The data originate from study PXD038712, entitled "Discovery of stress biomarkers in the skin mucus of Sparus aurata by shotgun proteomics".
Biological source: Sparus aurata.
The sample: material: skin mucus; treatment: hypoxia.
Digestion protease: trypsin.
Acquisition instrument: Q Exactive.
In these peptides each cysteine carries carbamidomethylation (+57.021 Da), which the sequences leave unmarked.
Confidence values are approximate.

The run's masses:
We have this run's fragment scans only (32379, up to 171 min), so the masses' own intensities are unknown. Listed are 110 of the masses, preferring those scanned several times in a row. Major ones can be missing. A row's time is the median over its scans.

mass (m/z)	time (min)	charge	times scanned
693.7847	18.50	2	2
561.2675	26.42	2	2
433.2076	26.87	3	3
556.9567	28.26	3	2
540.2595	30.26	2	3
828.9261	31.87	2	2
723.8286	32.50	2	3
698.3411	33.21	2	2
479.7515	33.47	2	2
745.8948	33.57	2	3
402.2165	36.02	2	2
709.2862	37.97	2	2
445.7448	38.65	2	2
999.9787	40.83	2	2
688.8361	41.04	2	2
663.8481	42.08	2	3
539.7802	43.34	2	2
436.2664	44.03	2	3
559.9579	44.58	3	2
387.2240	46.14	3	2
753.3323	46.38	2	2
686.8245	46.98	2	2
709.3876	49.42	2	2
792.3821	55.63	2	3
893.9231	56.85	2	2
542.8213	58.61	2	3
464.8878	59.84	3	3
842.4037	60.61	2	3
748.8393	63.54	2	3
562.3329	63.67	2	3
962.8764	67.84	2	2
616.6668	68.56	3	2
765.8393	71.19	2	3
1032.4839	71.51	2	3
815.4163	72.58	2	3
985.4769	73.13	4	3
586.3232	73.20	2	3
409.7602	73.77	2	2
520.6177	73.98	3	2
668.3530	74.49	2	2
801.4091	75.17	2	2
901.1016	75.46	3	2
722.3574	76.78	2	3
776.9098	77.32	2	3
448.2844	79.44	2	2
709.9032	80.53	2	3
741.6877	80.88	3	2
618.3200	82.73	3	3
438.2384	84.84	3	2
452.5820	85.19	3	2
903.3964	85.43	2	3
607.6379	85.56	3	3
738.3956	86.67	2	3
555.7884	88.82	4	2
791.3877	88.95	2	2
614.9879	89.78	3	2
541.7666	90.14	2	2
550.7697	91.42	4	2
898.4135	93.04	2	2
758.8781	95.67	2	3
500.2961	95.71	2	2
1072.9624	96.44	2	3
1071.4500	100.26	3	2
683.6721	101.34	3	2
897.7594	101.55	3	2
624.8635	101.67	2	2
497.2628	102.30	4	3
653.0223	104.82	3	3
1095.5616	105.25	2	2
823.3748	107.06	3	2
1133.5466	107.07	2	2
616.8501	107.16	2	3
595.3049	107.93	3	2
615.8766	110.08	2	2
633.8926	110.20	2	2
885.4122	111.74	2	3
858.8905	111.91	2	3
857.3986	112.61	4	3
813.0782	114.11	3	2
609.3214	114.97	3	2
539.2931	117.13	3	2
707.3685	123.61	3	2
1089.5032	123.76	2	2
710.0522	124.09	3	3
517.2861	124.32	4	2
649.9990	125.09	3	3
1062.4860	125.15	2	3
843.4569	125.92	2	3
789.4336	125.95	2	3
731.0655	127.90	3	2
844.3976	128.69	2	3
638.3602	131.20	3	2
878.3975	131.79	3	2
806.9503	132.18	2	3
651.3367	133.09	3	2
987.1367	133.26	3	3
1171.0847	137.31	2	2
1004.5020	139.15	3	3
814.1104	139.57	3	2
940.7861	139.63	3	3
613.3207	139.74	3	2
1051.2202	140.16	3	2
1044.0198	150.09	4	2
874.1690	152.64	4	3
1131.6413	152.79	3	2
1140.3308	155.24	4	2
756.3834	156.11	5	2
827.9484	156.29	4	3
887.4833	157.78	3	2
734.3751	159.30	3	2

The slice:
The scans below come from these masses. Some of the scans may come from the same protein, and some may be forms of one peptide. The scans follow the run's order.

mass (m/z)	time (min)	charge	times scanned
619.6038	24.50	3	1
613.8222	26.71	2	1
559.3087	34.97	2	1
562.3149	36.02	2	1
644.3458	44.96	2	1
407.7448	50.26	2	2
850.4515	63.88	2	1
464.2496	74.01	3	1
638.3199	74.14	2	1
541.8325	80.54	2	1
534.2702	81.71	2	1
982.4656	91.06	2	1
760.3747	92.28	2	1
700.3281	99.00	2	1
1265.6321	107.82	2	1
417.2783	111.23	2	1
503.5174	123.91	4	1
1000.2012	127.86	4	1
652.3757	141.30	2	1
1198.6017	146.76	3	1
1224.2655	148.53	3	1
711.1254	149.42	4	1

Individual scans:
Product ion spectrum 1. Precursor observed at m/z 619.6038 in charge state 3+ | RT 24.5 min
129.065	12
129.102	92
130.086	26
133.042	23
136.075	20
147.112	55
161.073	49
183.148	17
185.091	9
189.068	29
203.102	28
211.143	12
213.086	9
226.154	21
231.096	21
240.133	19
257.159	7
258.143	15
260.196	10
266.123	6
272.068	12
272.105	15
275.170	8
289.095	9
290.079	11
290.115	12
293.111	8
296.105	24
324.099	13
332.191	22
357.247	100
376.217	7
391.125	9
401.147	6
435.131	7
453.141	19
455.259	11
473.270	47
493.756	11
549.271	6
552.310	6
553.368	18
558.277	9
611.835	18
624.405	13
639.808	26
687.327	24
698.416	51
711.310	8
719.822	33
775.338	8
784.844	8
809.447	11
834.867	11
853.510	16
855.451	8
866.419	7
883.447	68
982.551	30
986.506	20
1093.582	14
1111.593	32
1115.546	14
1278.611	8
First choice: GMTECYECQPKPTQK
Match confidence: confident
Protein: SUMO-activating enzyme subunit 2 (UBA2, A0A671UV35)
Fragment assignments: y1-H2O = 129.102 | y1 = 147.112 | y6 = 698.416 | a2 = 161.073 | y4 = 473.270 | y11++ = 719.822 | b2 = 189.068 | y1-NH3 = 130.086 | y10++ = 639.808 | imm C(cam) = 133.042 | imm Y = 136.075 | y8 = 986.506 | internal ECY = 453.141 | y2-NH3 = 258.143 | b3-H2O = 272.105 | y9 = 1115.546 | b3 = 290.115 | y8++ = 493.756 | y13++ = 834.867 | y7-NH3 = 809.447 | y4-H2O = 455.259 | internal TEC = 391.125 | y9++ = 558.277 | y2 = 275.170 | y11-NH3++ = 711.310 | y10 = 1278.611 | y12-H2O++ = 775.338 | y2-H2O = 257.159 | y3 = 376.217 | internal ECY-H2O = 435.131 | y9-H2O++ = 549.271 | internal PKPTQ = 552.310 | b4-H2O = 401.147
Likely also present: KEETQAPVPLK (2+, m/z 620.35): y2 = 260.196 | y3 = 357.247 | y5 = 553.368 | y6 = 624.405 | b6 = 687.327 | y8 = 853.510 | b8 = 883.447 | y9 = 982.551 | b10 = 1093.582 | y10 = 1111.593

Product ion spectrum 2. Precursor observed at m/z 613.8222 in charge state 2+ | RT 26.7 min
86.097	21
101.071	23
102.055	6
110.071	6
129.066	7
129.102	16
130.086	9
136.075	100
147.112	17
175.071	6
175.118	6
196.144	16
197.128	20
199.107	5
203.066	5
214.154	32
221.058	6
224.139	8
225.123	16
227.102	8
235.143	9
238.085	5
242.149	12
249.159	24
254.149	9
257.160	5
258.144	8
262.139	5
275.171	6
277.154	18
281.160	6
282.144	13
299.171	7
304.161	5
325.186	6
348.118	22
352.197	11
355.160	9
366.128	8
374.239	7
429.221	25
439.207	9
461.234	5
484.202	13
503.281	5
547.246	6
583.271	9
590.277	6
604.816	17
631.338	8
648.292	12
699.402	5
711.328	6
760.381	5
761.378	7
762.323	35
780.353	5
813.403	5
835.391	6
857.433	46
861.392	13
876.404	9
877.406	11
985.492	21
First choice: QLGAPEQEVQK
Match confidence: confident
Protein: AP-2 complex subunit alpha (AP2A2, A0A671U2W7)
Fragment assignments: y7 = 857.433 | a2 = 214.154 | y7++ = 429.221 | a1 = 101.071 | y9 = 985.492 | imm L/I = 86.097 | y1 = 147.112 | parent-H2O++ = 604.816 | y1-H2O = 129.102 | b2-NH3 = 225.123 | b3-NH3 = 282.144 | internal PEQE = 484.202 | b2 = 242.149 | b4-H2O = 352.197 | internal PEQ = 355.160 | internal PEQEV = 583.271 | y1-NH3 = 130.086 | b2-H2O = 224.139 | internal PE = 227.102 | y2-NH3 = 258.144 | y5 = 631.338 | b3 = 299.171 | y3 = 374.239 | internal GA = 129.066 | b8-H2O = 835.391 | b3-H2O = 281.160 | internal PEQEVQ = 711.328 | imm E = 102.055 | y2 = 275.171 | y6 = 760.381 | y2-H2O = 257.160 | internal PE-CO = 199.107 | y4 = 503.281

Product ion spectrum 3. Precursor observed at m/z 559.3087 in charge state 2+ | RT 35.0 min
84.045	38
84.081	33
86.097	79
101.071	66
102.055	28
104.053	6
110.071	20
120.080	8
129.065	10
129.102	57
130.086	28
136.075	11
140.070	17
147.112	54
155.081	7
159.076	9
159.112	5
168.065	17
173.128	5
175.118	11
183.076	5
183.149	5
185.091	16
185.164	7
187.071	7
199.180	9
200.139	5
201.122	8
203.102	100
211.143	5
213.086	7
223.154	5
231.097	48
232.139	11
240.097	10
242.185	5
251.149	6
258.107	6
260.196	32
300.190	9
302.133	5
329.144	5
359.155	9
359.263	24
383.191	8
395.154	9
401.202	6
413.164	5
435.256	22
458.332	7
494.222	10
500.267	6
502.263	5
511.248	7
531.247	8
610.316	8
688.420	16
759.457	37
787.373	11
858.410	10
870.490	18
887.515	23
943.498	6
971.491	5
First choice: RMEIQEAIK
Match confidence: unlikely
Protein: SWI/SNF related BAF chromatin remodeling complex subunit D2 (SMARCD2, A0A671UHL1), if the peptide is right
Fragment assignments: imm L/I = 86.097 | imm Q = 101.071 | y1-H2O = 129.102 | y1 = 147.112 | imm E-H2O = 84.045 | imm K-NH3 = 84.081 | y2 = 260.196 | imm E = 102.055 | y1-NH3 = 130.086 | b6 = 787.373 | b7 = 858.410 | a8 = 943.498 | imm M = 104.053 | b8 = 971.491 | internal QEA = 329.144 | y2-H2O = 242.185

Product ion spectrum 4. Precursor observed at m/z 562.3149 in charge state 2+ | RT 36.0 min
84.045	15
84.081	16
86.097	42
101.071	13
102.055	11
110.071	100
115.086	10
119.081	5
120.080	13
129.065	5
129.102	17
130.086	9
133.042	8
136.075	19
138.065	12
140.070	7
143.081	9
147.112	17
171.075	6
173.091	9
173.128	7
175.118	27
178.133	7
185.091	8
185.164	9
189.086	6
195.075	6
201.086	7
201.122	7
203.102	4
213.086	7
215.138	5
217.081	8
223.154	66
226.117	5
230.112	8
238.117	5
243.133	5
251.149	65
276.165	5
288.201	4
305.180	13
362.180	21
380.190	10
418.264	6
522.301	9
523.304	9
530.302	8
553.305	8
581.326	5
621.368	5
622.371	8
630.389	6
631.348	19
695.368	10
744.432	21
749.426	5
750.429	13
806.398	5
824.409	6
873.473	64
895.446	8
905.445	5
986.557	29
First choice: HLEITGGQIR
Match confidence: confident
Protein: Glutamine--tRNA ligase (QARS1, A0A671WX03)
Fragment assignments: imm H = 110.071 | a2 = 223.154 | b2 = 251.149 | y8 = 873.473 | imm L/I = 86.097 | y9 = 986.557 | y1 = 175.118 | b3-H2O = 362.180 | y7 = 744.432 | y6 = 631.348 | imm E-H2O = 84.045 | imm Q = 101.071 | imm E = 102.055 | b3 = 380.190 | y5 = 530.302 | parent-H2O++ = 553.305 | internal IT = 215.138 | internal LE = 243.133 | y2 = 288.201
Likely also present: ETAENYLGTK (2+, m/z 563.28): y1 = 147.112 | y3 = 305.180 | y4 = 418.264 | y5 = 581.326 | y6 = 695.368 | y7 = 824.409 | y8 = 895.446

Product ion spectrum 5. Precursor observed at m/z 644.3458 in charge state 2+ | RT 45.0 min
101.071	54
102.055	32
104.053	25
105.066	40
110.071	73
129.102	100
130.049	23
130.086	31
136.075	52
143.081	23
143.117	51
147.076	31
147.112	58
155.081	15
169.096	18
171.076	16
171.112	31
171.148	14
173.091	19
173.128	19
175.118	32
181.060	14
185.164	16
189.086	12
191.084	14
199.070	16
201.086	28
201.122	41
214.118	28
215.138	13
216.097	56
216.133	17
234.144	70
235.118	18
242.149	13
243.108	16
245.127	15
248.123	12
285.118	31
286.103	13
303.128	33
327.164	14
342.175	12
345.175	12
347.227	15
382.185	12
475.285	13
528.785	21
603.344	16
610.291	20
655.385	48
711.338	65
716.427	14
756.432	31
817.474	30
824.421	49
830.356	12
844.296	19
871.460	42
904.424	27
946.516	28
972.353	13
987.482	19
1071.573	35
First choice: VNQETLQQLSK
Match confidence: confident
Protein: Cyclin dependent kinase 13 (cdk13, A0A671WGR5)
Fragment assignments: y1-H2O = 129.102 | y2 = 234.144 | y1 = 147.112 | imm Q = 101.071 | imm E = 102.055 | y1-NH3 = 130.086 | y7 = 817.474 | y8 = 946.516 | b2 = 214.118 | y9-H2O++ = 528.785 | y2-H2O = 216.133 | y5 = 603.344 | y3 = 347.227 | y6 = 716.427 | y4 = 475.285 | b3 = 342.175

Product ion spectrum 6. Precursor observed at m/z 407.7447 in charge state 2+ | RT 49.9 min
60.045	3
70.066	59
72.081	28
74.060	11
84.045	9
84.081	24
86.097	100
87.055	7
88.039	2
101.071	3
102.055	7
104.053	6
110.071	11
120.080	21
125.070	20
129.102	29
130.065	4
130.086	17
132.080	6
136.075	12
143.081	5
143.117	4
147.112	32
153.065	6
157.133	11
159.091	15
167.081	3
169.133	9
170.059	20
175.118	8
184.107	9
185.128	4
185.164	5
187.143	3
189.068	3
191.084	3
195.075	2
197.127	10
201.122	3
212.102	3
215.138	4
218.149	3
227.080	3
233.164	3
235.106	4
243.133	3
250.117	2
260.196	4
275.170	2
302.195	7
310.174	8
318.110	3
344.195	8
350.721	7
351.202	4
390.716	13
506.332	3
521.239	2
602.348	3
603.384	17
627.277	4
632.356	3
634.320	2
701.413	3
First choice: NPPVFLK
Match confidence: unlikely
Other possibilities: LPVMLNK (unlikely)
Another sequence also explains some of the peaks.
Protein: Fumarylacetoacetate hydrolase domain containing 2A (FAHD2A, A0A671U587), if the peptide is right
Fragment assignments for the leading candidate: imm L/I = 86.097 | imm P = 70.066 | y1 = 147.112 | y1-H2O = 129.102 | imm V = 72.081 | imm K-NH3 = 84.081 | imm F = 120.080 | y5 = 603.384 | y1-NH3 = 130.086 | internal PV = 197.127 | a2 = 184.107 | internal PV-CO = 169.133 | internal PVF = 344.195 | a1 = 87.055 | y5++ = 302.195 | y6++ = 350.721 | y2 = 260.196 | y4 = 506.332 | b2 = 212.102 | b2-NH3 = 195.075

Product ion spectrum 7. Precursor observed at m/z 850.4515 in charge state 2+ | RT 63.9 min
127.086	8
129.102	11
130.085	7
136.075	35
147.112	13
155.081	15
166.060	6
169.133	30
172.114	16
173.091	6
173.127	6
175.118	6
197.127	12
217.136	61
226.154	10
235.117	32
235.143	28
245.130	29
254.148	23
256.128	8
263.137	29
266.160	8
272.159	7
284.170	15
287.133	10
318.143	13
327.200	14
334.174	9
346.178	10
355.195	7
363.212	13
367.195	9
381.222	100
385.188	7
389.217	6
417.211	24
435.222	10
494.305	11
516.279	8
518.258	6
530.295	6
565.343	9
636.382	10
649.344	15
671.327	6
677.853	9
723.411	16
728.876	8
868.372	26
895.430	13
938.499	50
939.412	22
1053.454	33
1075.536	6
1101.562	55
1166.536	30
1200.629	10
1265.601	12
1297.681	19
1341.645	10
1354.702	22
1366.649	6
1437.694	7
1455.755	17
First choice: MLTGPVYSQSAALPHK
Match confidence: probable
Protein: Cullin-associated and neddylation-dissociated 1 (CAND1, A0A671W972)
Fragment assignments: y3 = 381.222 | a2 = 217.136 | y10 = 1101.562 | y9 = 938.499 | imm Y = 136.075 | internal PH = 235.117 | internal PV-CO = 169.133 | b2 = 245.130 | internal GPVY = 417.211 | internal GPV = 254.148 | y13 = 1354.702 | y12 = 1297.681 | y14 = 1455.755 | y7 = 723.411 | internal GP = 155.081 | y2 = 284.170 | y12++ = 649.344 | y3-H2O = 363.212 | y1 = 147.112 | internal PV = 197.127 | y1-H2O = 129.102 | y4 = 494.305 | y11 = 1200.629 | internal QSA = 287.133 | b3 = 346.178 | y6 = 636.382 | y13++ = 677.853 | y5 = 565.343 | internal GP-CO = 127.086 | internal TGP = 256.128 | y2-H2O = 266.160 | b4-H2O = 385.188 | internal LTG = 272.159 | y1-NH3 = 130.085 | internal TGPV = 355.195
Likely also present: VYATVLNAGNNTDGYK (2+, m/z 850.42): b2 = 263.137 | b3 = 334.174 | y3 = 367.195 | b4 = 435.222 | y8 = 868.372 | y9 = 939.412 | y10 = 1053.454 | y11 = 1166.536 | y12 = 1265.601 | y13 = 1366.649 | y14 = 1437.694

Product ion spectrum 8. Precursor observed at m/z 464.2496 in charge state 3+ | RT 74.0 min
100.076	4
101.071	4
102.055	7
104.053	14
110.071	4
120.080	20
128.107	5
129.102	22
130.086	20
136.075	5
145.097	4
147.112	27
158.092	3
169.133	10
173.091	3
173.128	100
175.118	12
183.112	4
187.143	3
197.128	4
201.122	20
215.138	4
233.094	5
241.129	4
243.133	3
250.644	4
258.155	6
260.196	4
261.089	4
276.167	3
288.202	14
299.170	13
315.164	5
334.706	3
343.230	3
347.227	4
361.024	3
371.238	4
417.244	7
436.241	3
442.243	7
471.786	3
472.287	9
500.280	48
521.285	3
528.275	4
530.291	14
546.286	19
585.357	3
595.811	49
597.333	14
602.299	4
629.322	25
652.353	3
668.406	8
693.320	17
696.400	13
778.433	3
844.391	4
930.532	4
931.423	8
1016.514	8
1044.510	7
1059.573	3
First choice: SLMEQLRGESLK
Match confidence: confident
Protein: Glutamine--tRNA ligase (QARS1, A0A671WX03)
Fragment assignments: a2 = 173.128 | y10++ = 595.811 | y1 = 147.112 | y1-H2O = 129.102 | b2 = 201.122 | y1-NH3 = 130.086 | imm M = 104.053 | y9++ = 530.291 | a9 = 1016.514 | b9 = 1044.510 | imm E = 102.055 | internal ME-CO = 233.094 | b2-H2O = 183.112 | y3 = 347.227 | imm Q = 101.071 | internal ME = 261.089 | y2 = 260.196 | y8 = 930.532 | y11++ = 652.353 | y9-H2O++ = 521.285 | y9 = 1059.573

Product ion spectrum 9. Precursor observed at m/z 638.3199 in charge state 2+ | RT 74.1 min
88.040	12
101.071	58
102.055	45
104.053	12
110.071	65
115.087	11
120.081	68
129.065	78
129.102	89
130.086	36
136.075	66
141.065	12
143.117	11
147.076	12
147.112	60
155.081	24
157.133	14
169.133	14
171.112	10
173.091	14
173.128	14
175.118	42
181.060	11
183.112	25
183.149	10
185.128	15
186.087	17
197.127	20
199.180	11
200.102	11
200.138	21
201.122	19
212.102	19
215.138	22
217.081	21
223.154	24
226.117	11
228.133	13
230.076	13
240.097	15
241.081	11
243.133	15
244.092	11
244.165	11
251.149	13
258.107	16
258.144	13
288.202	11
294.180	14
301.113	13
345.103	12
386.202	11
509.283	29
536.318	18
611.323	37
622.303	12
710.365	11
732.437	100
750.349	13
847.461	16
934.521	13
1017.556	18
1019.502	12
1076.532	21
First choice: AGAGGDDPVTFIR
Match confidence: confident
Protein: Methylthioribose-1-phosphate isomerase (MRI1, A0A671TKU8)
Fragment assignments: y6 = 732.437 | b2 = 129.065 | imm F = 120.081 | a2 = 101.071 | y1 = 175.118 | y10 = 1076.532 | y4 = 536.318 | internal GAG = 186.087 | y7 = 847.461 | internal AGGD = 301.113 | internal GGD = 230.076 | imm D = 88.040 | internal GGDD = 345.103 | y9 = 1019.502 | b3 = 200.102 | y2 = 288.202

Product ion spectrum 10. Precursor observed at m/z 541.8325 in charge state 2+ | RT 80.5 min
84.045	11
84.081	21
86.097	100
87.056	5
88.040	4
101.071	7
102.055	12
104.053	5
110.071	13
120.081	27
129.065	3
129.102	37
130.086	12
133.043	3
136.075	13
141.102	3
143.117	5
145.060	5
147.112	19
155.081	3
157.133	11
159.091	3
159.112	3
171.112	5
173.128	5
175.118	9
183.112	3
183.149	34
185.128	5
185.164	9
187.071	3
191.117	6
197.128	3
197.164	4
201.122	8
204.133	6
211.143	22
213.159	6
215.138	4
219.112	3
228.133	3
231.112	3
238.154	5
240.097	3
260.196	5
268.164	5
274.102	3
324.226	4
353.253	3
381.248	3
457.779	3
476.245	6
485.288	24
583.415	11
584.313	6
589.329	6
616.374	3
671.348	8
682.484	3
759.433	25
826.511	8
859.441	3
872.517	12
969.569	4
First choice: IPLGLINSAGK
Match confidence: confident
Protein: Fascin (FSCN1, A0A671TV03)
Fragment assignments: imm L/I = 86.097 | y1-H2O = 129.102 | a2 = 183.149 | y8 = 759.433 | y10++ = 485.288 | b2 = 211.143 | imm K-NH3 = 84.081 | y1 = 147.112 | y9 = 872.517 | y1-NH3 = 130.086 | internal AG-CO = 101.071 | y6 = 589.329 | y5 = 476.245 | y2 = 204.133 | imm N = 87.056 | internal PLG = 268.164 | internal LG-CO = 143.117 | internal LG = 171.112 | b3 = 324.226 | y10 = 969.569 | internal IN = 228.133 | internal AG = 129.065 | b4 = 381.248 | a4 = 353.253

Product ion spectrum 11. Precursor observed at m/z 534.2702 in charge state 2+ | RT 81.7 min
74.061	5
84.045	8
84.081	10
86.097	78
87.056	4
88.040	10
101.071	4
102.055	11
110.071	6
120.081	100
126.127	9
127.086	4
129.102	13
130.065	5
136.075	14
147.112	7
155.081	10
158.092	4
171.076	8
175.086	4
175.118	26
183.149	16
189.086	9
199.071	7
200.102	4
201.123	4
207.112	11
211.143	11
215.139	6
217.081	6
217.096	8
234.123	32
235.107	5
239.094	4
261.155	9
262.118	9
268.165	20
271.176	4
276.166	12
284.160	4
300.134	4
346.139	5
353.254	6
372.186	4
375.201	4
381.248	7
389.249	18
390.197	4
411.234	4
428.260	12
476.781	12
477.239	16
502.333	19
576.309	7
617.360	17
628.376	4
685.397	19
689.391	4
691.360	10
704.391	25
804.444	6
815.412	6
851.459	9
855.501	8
First choice: ESFSDIITR
Match confidence: confident
Protein: ATP-dependent RNA helicase DHX15 (DHX15, A0A671WD52)
Fragment assignments: imm F = 120.081 | imm L/I = 86.097 | y1 = 175.118 | y6 = 704.391 | y4 = 502.333 | y3 = 389.249 | y5 = 617.360 | y2 = 276.166 | internal SF-CO = 207.112 | a1 = 102.055 | imm D = 88.040 | a2 = 189.086 | y7 = 851.459 | imm E-H2O = 84.045 | internal SF-H2O = 217.096 | b2-H2O = 199.071 | internal IT = 215.139 | b2 = 217.081 | internal SF = 235.107 | b3-H2O = 346.139 | imm T = 74.061 | y1-NH3 = 158.092

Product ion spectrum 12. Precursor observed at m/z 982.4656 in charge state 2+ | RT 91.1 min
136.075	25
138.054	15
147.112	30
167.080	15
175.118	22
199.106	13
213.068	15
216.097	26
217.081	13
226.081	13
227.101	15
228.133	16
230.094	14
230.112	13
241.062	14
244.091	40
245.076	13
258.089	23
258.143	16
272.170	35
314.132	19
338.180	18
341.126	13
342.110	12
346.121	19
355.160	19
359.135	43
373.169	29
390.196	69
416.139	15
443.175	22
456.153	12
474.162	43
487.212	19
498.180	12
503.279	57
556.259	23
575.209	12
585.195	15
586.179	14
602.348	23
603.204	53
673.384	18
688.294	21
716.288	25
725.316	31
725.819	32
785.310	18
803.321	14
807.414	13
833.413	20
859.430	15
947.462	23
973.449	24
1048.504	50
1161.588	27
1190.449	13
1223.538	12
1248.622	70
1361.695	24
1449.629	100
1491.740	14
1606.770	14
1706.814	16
First choice: CPTDELSLTNCAVINEK
Match confidence: probable
Protein: Vesicle-fusing ATPase (NSF, A0A671XHF0)
Fragment assignments: y11 = 1248.622 | y3 = 390.196 | y4 = 503.279 | b5 = 603.204 | y9 = 1048.504 | b3 = 359.135 | b4 = 474.162 | internal NE = 244.091 | y1 = 147.112 | y3-NH3 = 373.169 | y10 = 1161.588 | internal TN = 216.097 | b6 = 716.288 | y12 = 1361.695 | parent-H2O++ = 973.449 | y8 = 947.462 | internal PTDEL = 556.259 | y5 = 602.348 | b2 = 258.089 | internal PTDE = 443.175 | a6 = 688.294 | y7 = 833.413 | internal PTD = 314.132 | internal TDE = 346.121 | b7-H2O = 785.310 | y6 = 673.384 | y15 = 1706.814 | y2-H2O = 258.143 | internal IN = 228.133 | b5-H2O = 585.195 | b7 = 803.321 | a2 = 230.094 | internal PT = 199.106 | internal NE-H2O = 226.081 | internal TD = 217.081 | internal DE = 245.076 | b3-H2O = 341.126 | b4-H2O = 456.153 | a5 = 575.209

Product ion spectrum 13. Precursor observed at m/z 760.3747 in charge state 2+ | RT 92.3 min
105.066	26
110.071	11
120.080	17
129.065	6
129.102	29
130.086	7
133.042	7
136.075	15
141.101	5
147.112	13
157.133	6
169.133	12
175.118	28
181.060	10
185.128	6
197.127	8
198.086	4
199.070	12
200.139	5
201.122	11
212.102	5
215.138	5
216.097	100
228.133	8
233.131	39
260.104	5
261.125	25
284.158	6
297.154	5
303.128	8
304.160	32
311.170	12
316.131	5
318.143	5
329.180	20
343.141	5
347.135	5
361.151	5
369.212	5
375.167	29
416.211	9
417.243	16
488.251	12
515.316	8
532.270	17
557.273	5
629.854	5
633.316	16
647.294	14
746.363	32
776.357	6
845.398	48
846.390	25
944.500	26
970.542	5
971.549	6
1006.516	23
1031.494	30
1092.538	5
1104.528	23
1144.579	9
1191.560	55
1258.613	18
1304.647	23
First choice: SQLSCVVVDDIER
Match confidence: confident
Protein: Vesicle-fusing ATPase (NSF, A0A671XHF0)
Fragment assignments: b2 = 216.097 | y10 = 1191.560 | y2 = 304.160 | y6 = 746.363 | y1 = 175.118 | y8 = 944.500 | y11 = 1304.647 | y9 = 1104.528 | b3 = 329.180 | y4 = 532.270 | y3 = 417.243 | y5 = 647.294 | b3-H2O = 311.170 | b2-NH3 = 199.070 | internal LS = 201.122 | b4 = 416.211 | imm C(cam) = 133.042 | internal LSC-H2O = 343.141 | internal CV = 260.104 | internal SCV = 347.135 | internal LSC = 361.151 | b2-H2O = 198.086

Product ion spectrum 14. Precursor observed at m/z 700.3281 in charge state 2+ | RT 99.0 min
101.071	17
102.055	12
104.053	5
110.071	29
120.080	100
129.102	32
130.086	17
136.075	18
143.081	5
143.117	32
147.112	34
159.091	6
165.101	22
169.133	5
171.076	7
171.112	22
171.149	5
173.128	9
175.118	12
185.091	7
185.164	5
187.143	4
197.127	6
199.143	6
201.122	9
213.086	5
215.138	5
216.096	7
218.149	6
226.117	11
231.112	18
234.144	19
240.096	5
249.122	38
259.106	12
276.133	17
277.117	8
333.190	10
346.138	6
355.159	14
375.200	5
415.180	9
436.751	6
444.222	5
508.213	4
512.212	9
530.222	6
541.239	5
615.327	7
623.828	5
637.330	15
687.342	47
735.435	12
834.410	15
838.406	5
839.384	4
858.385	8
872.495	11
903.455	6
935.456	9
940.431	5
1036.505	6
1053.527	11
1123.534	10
First choice: EFSTTFPQEWK
Match confidence: confident
Protein: Eukaryotic translation initiation factor 2-alpha kinase 2 (A0A671VI25)
Fragment assignments: imm F = 120.080 | y5 = 687.342 | a2 = 249.122 | y1 = 147.112 | y1-H2O = 129.102 | imm Q = 101.071 | y1-NH3 = 130.086 | y6 = 834.410 | internal PQE = 355.159 | a1 = 102.055 | b2-H2O = 259.106 | internal PQ = 226.117 | y9 = 1123.534 | y2 = 333.190 | y7 = 935.456 | b2 = 277.117 | y8 = 1036.505 | b3-H2O = 346.138 | imm W = 159.091 | internal PQEW = 541.239 | y3-H2O = 444.222
Likely also present: AVEDIHGLFALSK (2+, m/z 700.38): b2 = 171.112 | y2 = 234.144 | b4 = 415.180 | y7 = 735.435 | y8 = 872.495 | b10 = 1053.527

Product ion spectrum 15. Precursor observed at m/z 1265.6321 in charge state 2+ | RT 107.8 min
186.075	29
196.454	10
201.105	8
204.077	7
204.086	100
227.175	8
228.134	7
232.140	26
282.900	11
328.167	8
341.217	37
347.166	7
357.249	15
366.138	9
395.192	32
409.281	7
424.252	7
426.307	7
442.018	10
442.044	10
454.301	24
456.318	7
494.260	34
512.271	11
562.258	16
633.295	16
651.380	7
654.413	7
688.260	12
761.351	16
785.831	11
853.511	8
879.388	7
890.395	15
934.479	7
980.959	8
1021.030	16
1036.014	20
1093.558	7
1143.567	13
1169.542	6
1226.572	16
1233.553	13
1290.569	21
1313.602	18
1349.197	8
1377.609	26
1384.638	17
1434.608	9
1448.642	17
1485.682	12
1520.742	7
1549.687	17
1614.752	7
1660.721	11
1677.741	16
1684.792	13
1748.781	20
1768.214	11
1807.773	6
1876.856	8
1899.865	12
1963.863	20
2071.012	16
First choice: LLNLLSQAQTASGPM[Oxidation]VEQASQDGR
Match confidence: confident
Protein: Apolipoprotein A-II (apoa2, A0A671WM58)
Fragment assignments: b3 = 341.217 | y2 = 232.140 | y13 = 1377.609 | b4 = 454.301 | y12 = 1290.569 | y19 = 1963.863 | y17 = 1748.781 | y13-CH4SO = 1313.602 | y14 = 1448.642 | y14-CH4SO = 1384.638 | y15 = 1549.687 | y7 = 761.351 | y16 = 1677.741 | y12-CH4SO = 1226.572 | y5 = 562.258 | y6 = 633.295 | y8 = 890.395 | y17-CH4SO = 1684.792 | y11 = 1233.553 | y15-CH4SO = 1485.682 | y19-CH4SO = 1899.865 | y16-NH3 = 1660.721 | b2 = 227.175 | b8 = 853.511 | y18 = 1876.856 | b6 = 654.413 | y3 = 347.166 | a4 = 426.307

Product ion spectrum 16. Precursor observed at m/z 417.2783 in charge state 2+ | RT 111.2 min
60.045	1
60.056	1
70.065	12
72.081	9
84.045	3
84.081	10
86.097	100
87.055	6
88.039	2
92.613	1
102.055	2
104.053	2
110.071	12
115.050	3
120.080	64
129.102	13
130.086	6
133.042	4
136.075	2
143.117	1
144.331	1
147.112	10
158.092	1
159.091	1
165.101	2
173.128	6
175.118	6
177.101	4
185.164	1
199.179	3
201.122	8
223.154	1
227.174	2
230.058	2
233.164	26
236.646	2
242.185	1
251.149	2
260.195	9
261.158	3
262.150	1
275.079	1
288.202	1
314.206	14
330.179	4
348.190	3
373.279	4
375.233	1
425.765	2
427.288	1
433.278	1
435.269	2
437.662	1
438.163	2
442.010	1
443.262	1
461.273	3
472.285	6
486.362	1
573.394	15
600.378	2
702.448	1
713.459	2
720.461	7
First choice: LFSLLIK
Match confidence: probable
Protein: Vesicle-fusing ATPase (NSF, A0A671XHF0)
Fragment assignments: imm L/I = 86.097 | imm F = 120.080 | a2 = 233.164 | y5 = 573.394 | internal SLL = 314.206 | y1-H2O = 129.102 | imm K-NH3 = 84.081 | y1 = 147.112 | y2 = 260.195 | internal SL = 201.122 | y6 = 720.461 | y1-NH3 = 130.086 | internal SL-CO = 173.128 | y3 = 373.279 | b3-H2O = 330.179 | b4 = 461.273 | b3 = 348.190 | b2 = 261.158 | internal LL-CO = 199.179 | internal LL = 227.174 | a4 = 433.278 | internal SLLI = 427.288 | imm S = 60.045 | y2-H2O = 242.185 | y4 = 486.362 | y6-H2O = 702.448 | b4-H2O = 443.262

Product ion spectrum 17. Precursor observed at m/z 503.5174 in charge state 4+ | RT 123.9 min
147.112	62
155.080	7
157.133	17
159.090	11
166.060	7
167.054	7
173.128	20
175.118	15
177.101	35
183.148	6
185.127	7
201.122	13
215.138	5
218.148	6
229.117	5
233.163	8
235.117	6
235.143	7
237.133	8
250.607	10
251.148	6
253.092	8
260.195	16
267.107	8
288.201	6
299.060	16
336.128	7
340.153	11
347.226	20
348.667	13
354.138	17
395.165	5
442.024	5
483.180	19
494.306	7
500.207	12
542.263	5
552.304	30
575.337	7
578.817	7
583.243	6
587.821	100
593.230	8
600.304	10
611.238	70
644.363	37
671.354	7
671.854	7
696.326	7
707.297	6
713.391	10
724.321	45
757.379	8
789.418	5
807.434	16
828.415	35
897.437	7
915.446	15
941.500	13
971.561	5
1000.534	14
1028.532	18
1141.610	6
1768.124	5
First choice: TDHEQIIASLRGDLDSLK
Match confidence: confident
Protein: Si:ch211-243g18.2 (si:ch211-243g18.2, A0A671XZM5)
Fragment assignments: y11++ = 587.821 | b5 = 611.238 | y1 = 147.112 | b6 = 724.321 | y12++ = 644.363 | y10++ = 552.304 | y3 = 347.226 | internal SL-CO = 173.128 | b4 = 483.180 | internal IA-CO = 157.133 | b3 = 354.138 | y2 = 260.195 | internal SL = 201.122 | b5-H2O = 593.230 | internal HE = 267.107 | internal DH = 253.092 | internal IA = 185.127 | y5 = 575.337 | b3-H2O = 336.128 | y11-H2O++ = 578.817 | a6 = 696.326 | a5 = 583.243 | b6-NH3 = 707.297 | internal DL = 229.117 | internal HEQ = 395.165

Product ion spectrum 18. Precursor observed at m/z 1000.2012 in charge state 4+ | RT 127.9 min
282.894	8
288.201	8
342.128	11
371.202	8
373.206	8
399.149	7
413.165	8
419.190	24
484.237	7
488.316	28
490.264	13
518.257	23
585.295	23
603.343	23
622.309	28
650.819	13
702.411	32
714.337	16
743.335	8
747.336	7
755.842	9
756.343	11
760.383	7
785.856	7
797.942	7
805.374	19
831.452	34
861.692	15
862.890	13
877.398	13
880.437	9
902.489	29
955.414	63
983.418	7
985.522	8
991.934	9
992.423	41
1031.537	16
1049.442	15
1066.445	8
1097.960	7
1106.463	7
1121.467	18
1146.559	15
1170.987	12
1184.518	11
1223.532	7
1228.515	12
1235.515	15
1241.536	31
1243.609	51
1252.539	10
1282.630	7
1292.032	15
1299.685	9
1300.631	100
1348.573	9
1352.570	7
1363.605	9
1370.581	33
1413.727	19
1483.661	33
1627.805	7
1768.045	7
First choice: no reliable match

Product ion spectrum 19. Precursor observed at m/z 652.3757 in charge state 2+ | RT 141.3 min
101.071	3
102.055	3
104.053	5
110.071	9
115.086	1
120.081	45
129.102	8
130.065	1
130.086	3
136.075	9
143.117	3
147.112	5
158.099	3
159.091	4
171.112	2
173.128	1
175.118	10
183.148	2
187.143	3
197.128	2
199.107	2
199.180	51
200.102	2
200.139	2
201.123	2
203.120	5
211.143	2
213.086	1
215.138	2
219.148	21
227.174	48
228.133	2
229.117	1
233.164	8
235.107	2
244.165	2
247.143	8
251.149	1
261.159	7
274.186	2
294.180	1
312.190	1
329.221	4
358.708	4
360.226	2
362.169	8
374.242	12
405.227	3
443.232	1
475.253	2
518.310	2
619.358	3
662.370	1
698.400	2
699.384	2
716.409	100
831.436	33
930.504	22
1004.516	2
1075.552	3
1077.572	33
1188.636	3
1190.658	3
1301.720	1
First choice: ILFVDPTLMVR
Match confidence: confident
Protein: Anterior gradient 1 (agr1, A0A671VTW1)
Fragment assignments: y6 = 716.409 | a2 = 199.180 | b2 = 227.174 | imm F = 120.081 | y7 = 831.436 | y9 = 1077.572 | y8 = 930.504 | internal FV-CO = 219.148 | b3 = 374.242 | y1 = 175.118 | internal FVD = 362.169 | internal LF-CO = 233.164 | internal FV = 247.143 | internal LF = 261.159 | imm M = 104.053 | y6++ = 358.708 | internal TL-CO = 187.143 | y3 = 405.227 | y5 = 619.358 | y10 = 1190.658 | internal TL = 215.138 | y4 = 518.310 | y2 = 274.186 | internal PT-CO = 171.112 | y6-H2O = 698.400 | internal LFV = 360.226 | y6-NH3 = 699.384 | internal PT = 199.107 | internal TL-H2O = 197.128 | internal LFVD = 475.253 | internal PTL-H2O = 294.180 | internal DP = 213.086 | internal PTL = 312.190 | internal PTLM = 443.232
Likely also present: MVGGIAQIIAAQEEMLRK (3+, m/z 653.36): y1 = 147.112 | y8 = 1004.516 | y9 = 1075.552 | y10 = 1188.636 | y11 = 1301.720

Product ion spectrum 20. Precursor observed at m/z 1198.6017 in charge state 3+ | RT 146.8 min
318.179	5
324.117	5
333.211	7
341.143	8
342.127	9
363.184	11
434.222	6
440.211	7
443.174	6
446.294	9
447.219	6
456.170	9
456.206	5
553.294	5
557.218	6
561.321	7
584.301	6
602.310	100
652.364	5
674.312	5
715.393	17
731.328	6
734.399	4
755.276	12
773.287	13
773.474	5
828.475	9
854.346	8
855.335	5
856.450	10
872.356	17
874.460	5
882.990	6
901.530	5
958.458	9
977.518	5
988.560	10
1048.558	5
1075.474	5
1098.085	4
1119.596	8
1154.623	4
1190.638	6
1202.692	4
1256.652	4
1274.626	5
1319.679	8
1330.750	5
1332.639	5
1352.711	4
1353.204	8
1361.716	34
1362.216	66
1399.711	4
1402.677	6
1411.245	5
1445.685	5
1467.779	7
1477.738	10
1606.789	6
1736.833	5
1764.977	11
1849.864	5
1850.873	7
First choice: NPEDTSEVPNGFLSDINPHSLQTISGALVDISVK
Match confidence: probable
Protein: Glutamine--tRNA ligase (QARS1, A0A671WX03)
Fragment assignments: y26++ M+1 = 1362.216 | y26++ = 1361.716 | b8 = 872.356 | b7 = 773.287 | b7-H2O = 755.276 | y17 = 1764.977 | y10 = 988.560 | b4 = 456.170 | internal PED = 342.127 | y4 = 446.294 | b3 = 341.143 | y26-NH3++ = 1353.204 | b8-H2O = 854.346 | internal EVPN = 440.211 | y3 = 333.211 | y5 = 561.321 | b5 = 557.218 | y17++ = 882.990 | internal PEDT = 443.174 | b8-NH3 = 855.335 | y27++ = 1411.245 | internal GFL = 318.179 | y13 = 1330.750 | b3-NH3 = 324.117 | y7 = 773.474 | y9 = 901.530 | y26-H2O++ = 1352.711 | y12 = 1202.692

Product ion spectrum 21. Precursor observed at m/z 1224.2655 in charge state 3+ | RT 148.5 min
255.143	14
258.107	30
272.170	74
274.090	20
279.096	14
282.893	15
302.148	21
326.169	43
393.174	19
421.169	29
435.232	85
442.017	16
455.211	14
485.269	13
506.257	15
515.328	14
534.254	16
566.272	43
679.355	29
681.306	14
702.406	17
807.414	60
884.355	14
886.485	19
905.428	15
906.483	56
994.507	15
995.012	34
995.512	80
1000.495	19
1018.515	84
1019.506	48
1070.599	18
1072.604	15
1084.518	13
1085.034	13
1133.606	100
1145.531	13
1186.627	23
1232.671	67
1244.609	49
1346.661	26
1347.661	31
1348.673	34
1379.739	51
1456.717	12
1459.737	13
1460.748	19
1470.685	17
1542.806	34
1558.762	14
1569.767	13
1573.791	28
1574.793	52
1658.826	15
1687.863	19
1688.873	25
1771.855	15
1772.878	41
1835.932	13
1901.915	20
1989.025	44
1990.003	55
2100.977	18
First choice: unknown

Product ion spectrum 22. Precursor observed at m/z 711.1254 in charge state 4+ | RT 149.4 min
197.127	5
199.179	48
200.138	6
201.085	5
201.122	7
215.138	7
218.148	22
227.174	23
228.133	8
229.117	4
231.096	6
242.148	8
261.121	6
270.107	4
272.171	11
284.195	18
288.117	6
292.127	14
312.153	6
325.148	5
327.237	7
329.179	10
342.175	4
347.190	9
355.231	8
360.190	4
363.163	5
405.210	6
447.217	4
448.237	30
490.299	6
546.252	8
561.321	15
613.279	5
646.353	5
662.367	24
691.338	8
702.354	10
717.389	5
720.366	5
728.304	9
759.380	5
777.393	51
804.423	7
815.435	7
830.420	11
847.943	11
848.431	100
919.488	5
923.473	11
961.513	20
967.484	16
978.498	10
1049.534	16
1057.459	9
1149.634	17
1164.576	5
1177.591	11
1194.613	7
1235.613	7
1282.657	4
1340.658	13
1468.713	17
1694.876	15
First choice: LLGAYQAYLRPYVGEWLADTITEAK
Match confidence: confident
Protein: Apolipoprotein A-II (apoa2, A0A671WM58)
Fragment assignments: y8 = 848.431 | y7 = 777.393 | a2 = 199.179 | y4 = 448.237 | y6 = 662.367 | b2 = 227.174 | y2 = 218.148 | y9 = 961.513 | b3 = 284.195 | b10 = 1149.634 | b15 = 1694.876 | y5 = 561.321 | internal YQ = 292.127 | y8-H2O = 830.420 | b15++ = 847.943 | y3-H2O = 329.179 | y3 = 347.190 | b4 = 355.231 | internal PYVGE = 546.252 | internal LGA = 242.148 | a4 = 327.237 | y21-NH3++ = 1235.613 | y2-NH3 = 201.122 | internal TI = 215.138 | internal PY = 261.121 | internal TE = 231.096 | y2-H2O = 200.138 | internal ADT = 288.117 | internal LGAY = 405.210 | y7-H2O = 759.380 | internal AYQ = 363.163 | internal EA = 201.085 | internal TI-H2O = 197.127 | b6 = 646.353 | b7 = 717.389 | internal ADT-H2O = 270.107 | internal PYV = 360.190

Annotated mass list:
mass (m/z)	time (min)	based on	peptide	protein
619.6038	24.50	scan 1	GMTECYECQPKPTQK	UBA2
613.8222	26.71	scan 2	QLGAPEQEVQK	AP2A2
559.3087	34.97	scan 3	RMEIQEAIK (only a guess)	SMARCD2, if the peptide is right
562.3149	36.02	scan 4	HLEITGGQIR	QARS1
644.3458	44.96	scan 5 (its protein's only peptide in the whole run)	VNQETLQQLSK	cdk13 (rests on one peptide)
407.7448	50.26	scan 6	NPPVFLK (only a guess)	FAHD2A, if the peptide is right
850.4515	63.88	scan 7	MLTGPVYSQSAALPHK	CAND1
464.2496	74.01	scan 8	SLMEQLRGESLK	QARS1
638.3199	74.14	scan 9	AGAGGDDPVTFIR	MRI1
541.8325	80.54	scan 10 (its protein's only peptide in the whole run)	IPLGLINSAGK	FSCN1 (rests on one peptide)
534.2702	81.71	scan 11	ESFSDIITR	DHX15
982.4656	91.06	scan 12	CPTDELSLTNCAVINEK	NSF
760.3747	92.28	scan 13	SQLSCVVVDDIER	NSF
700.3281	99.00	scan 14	EFSTTFPQEWK	Eukaryotic translation initiation factor 2-alpha kinase 2 (A0A671VI25)
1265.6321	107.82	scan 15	LLNLLSQAQTASGPM[Oxidation]VEQASQDGR	apoa2
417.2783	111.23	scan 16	LFSLLIK	NSF
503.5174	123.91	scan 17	TDHEQIIASLRGDLDSLK	si:ch211-243g18.2
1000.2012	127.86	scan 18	unassigned	-
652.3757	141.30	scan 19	ILFVDPTLMVR	agr1
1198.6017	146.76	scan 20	NPEDTSEVPNGFLSDINPHSLQTISGALVDISVK	QARS1
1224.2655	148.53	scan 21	unassigned	-
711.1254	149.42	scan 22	LLGAYQAYLRPYVGEWLADTITEAK	apoa2

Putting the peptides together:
- Scans 4, 8 and 20: 3 peptides of Glutamine--tRNA ligase (QARS1, A0A671WX03). These scans cover residues 218-229, 255-264 and 699-732 of its 774 residues.
- Scans 12, 13 and 16: 3 peptides of Vesicle-fusing ATPase (NSF, A0A671XHF0). These scans cover residues 13-29, 145-151 and 588-600 of its 745 residues.
- Scans 15 and 22: 2 peptides of Apolipoprotein A-II (apoa2, A0A671WM58). These scans cover residues 77-100 and 142-166 of its 176 residues.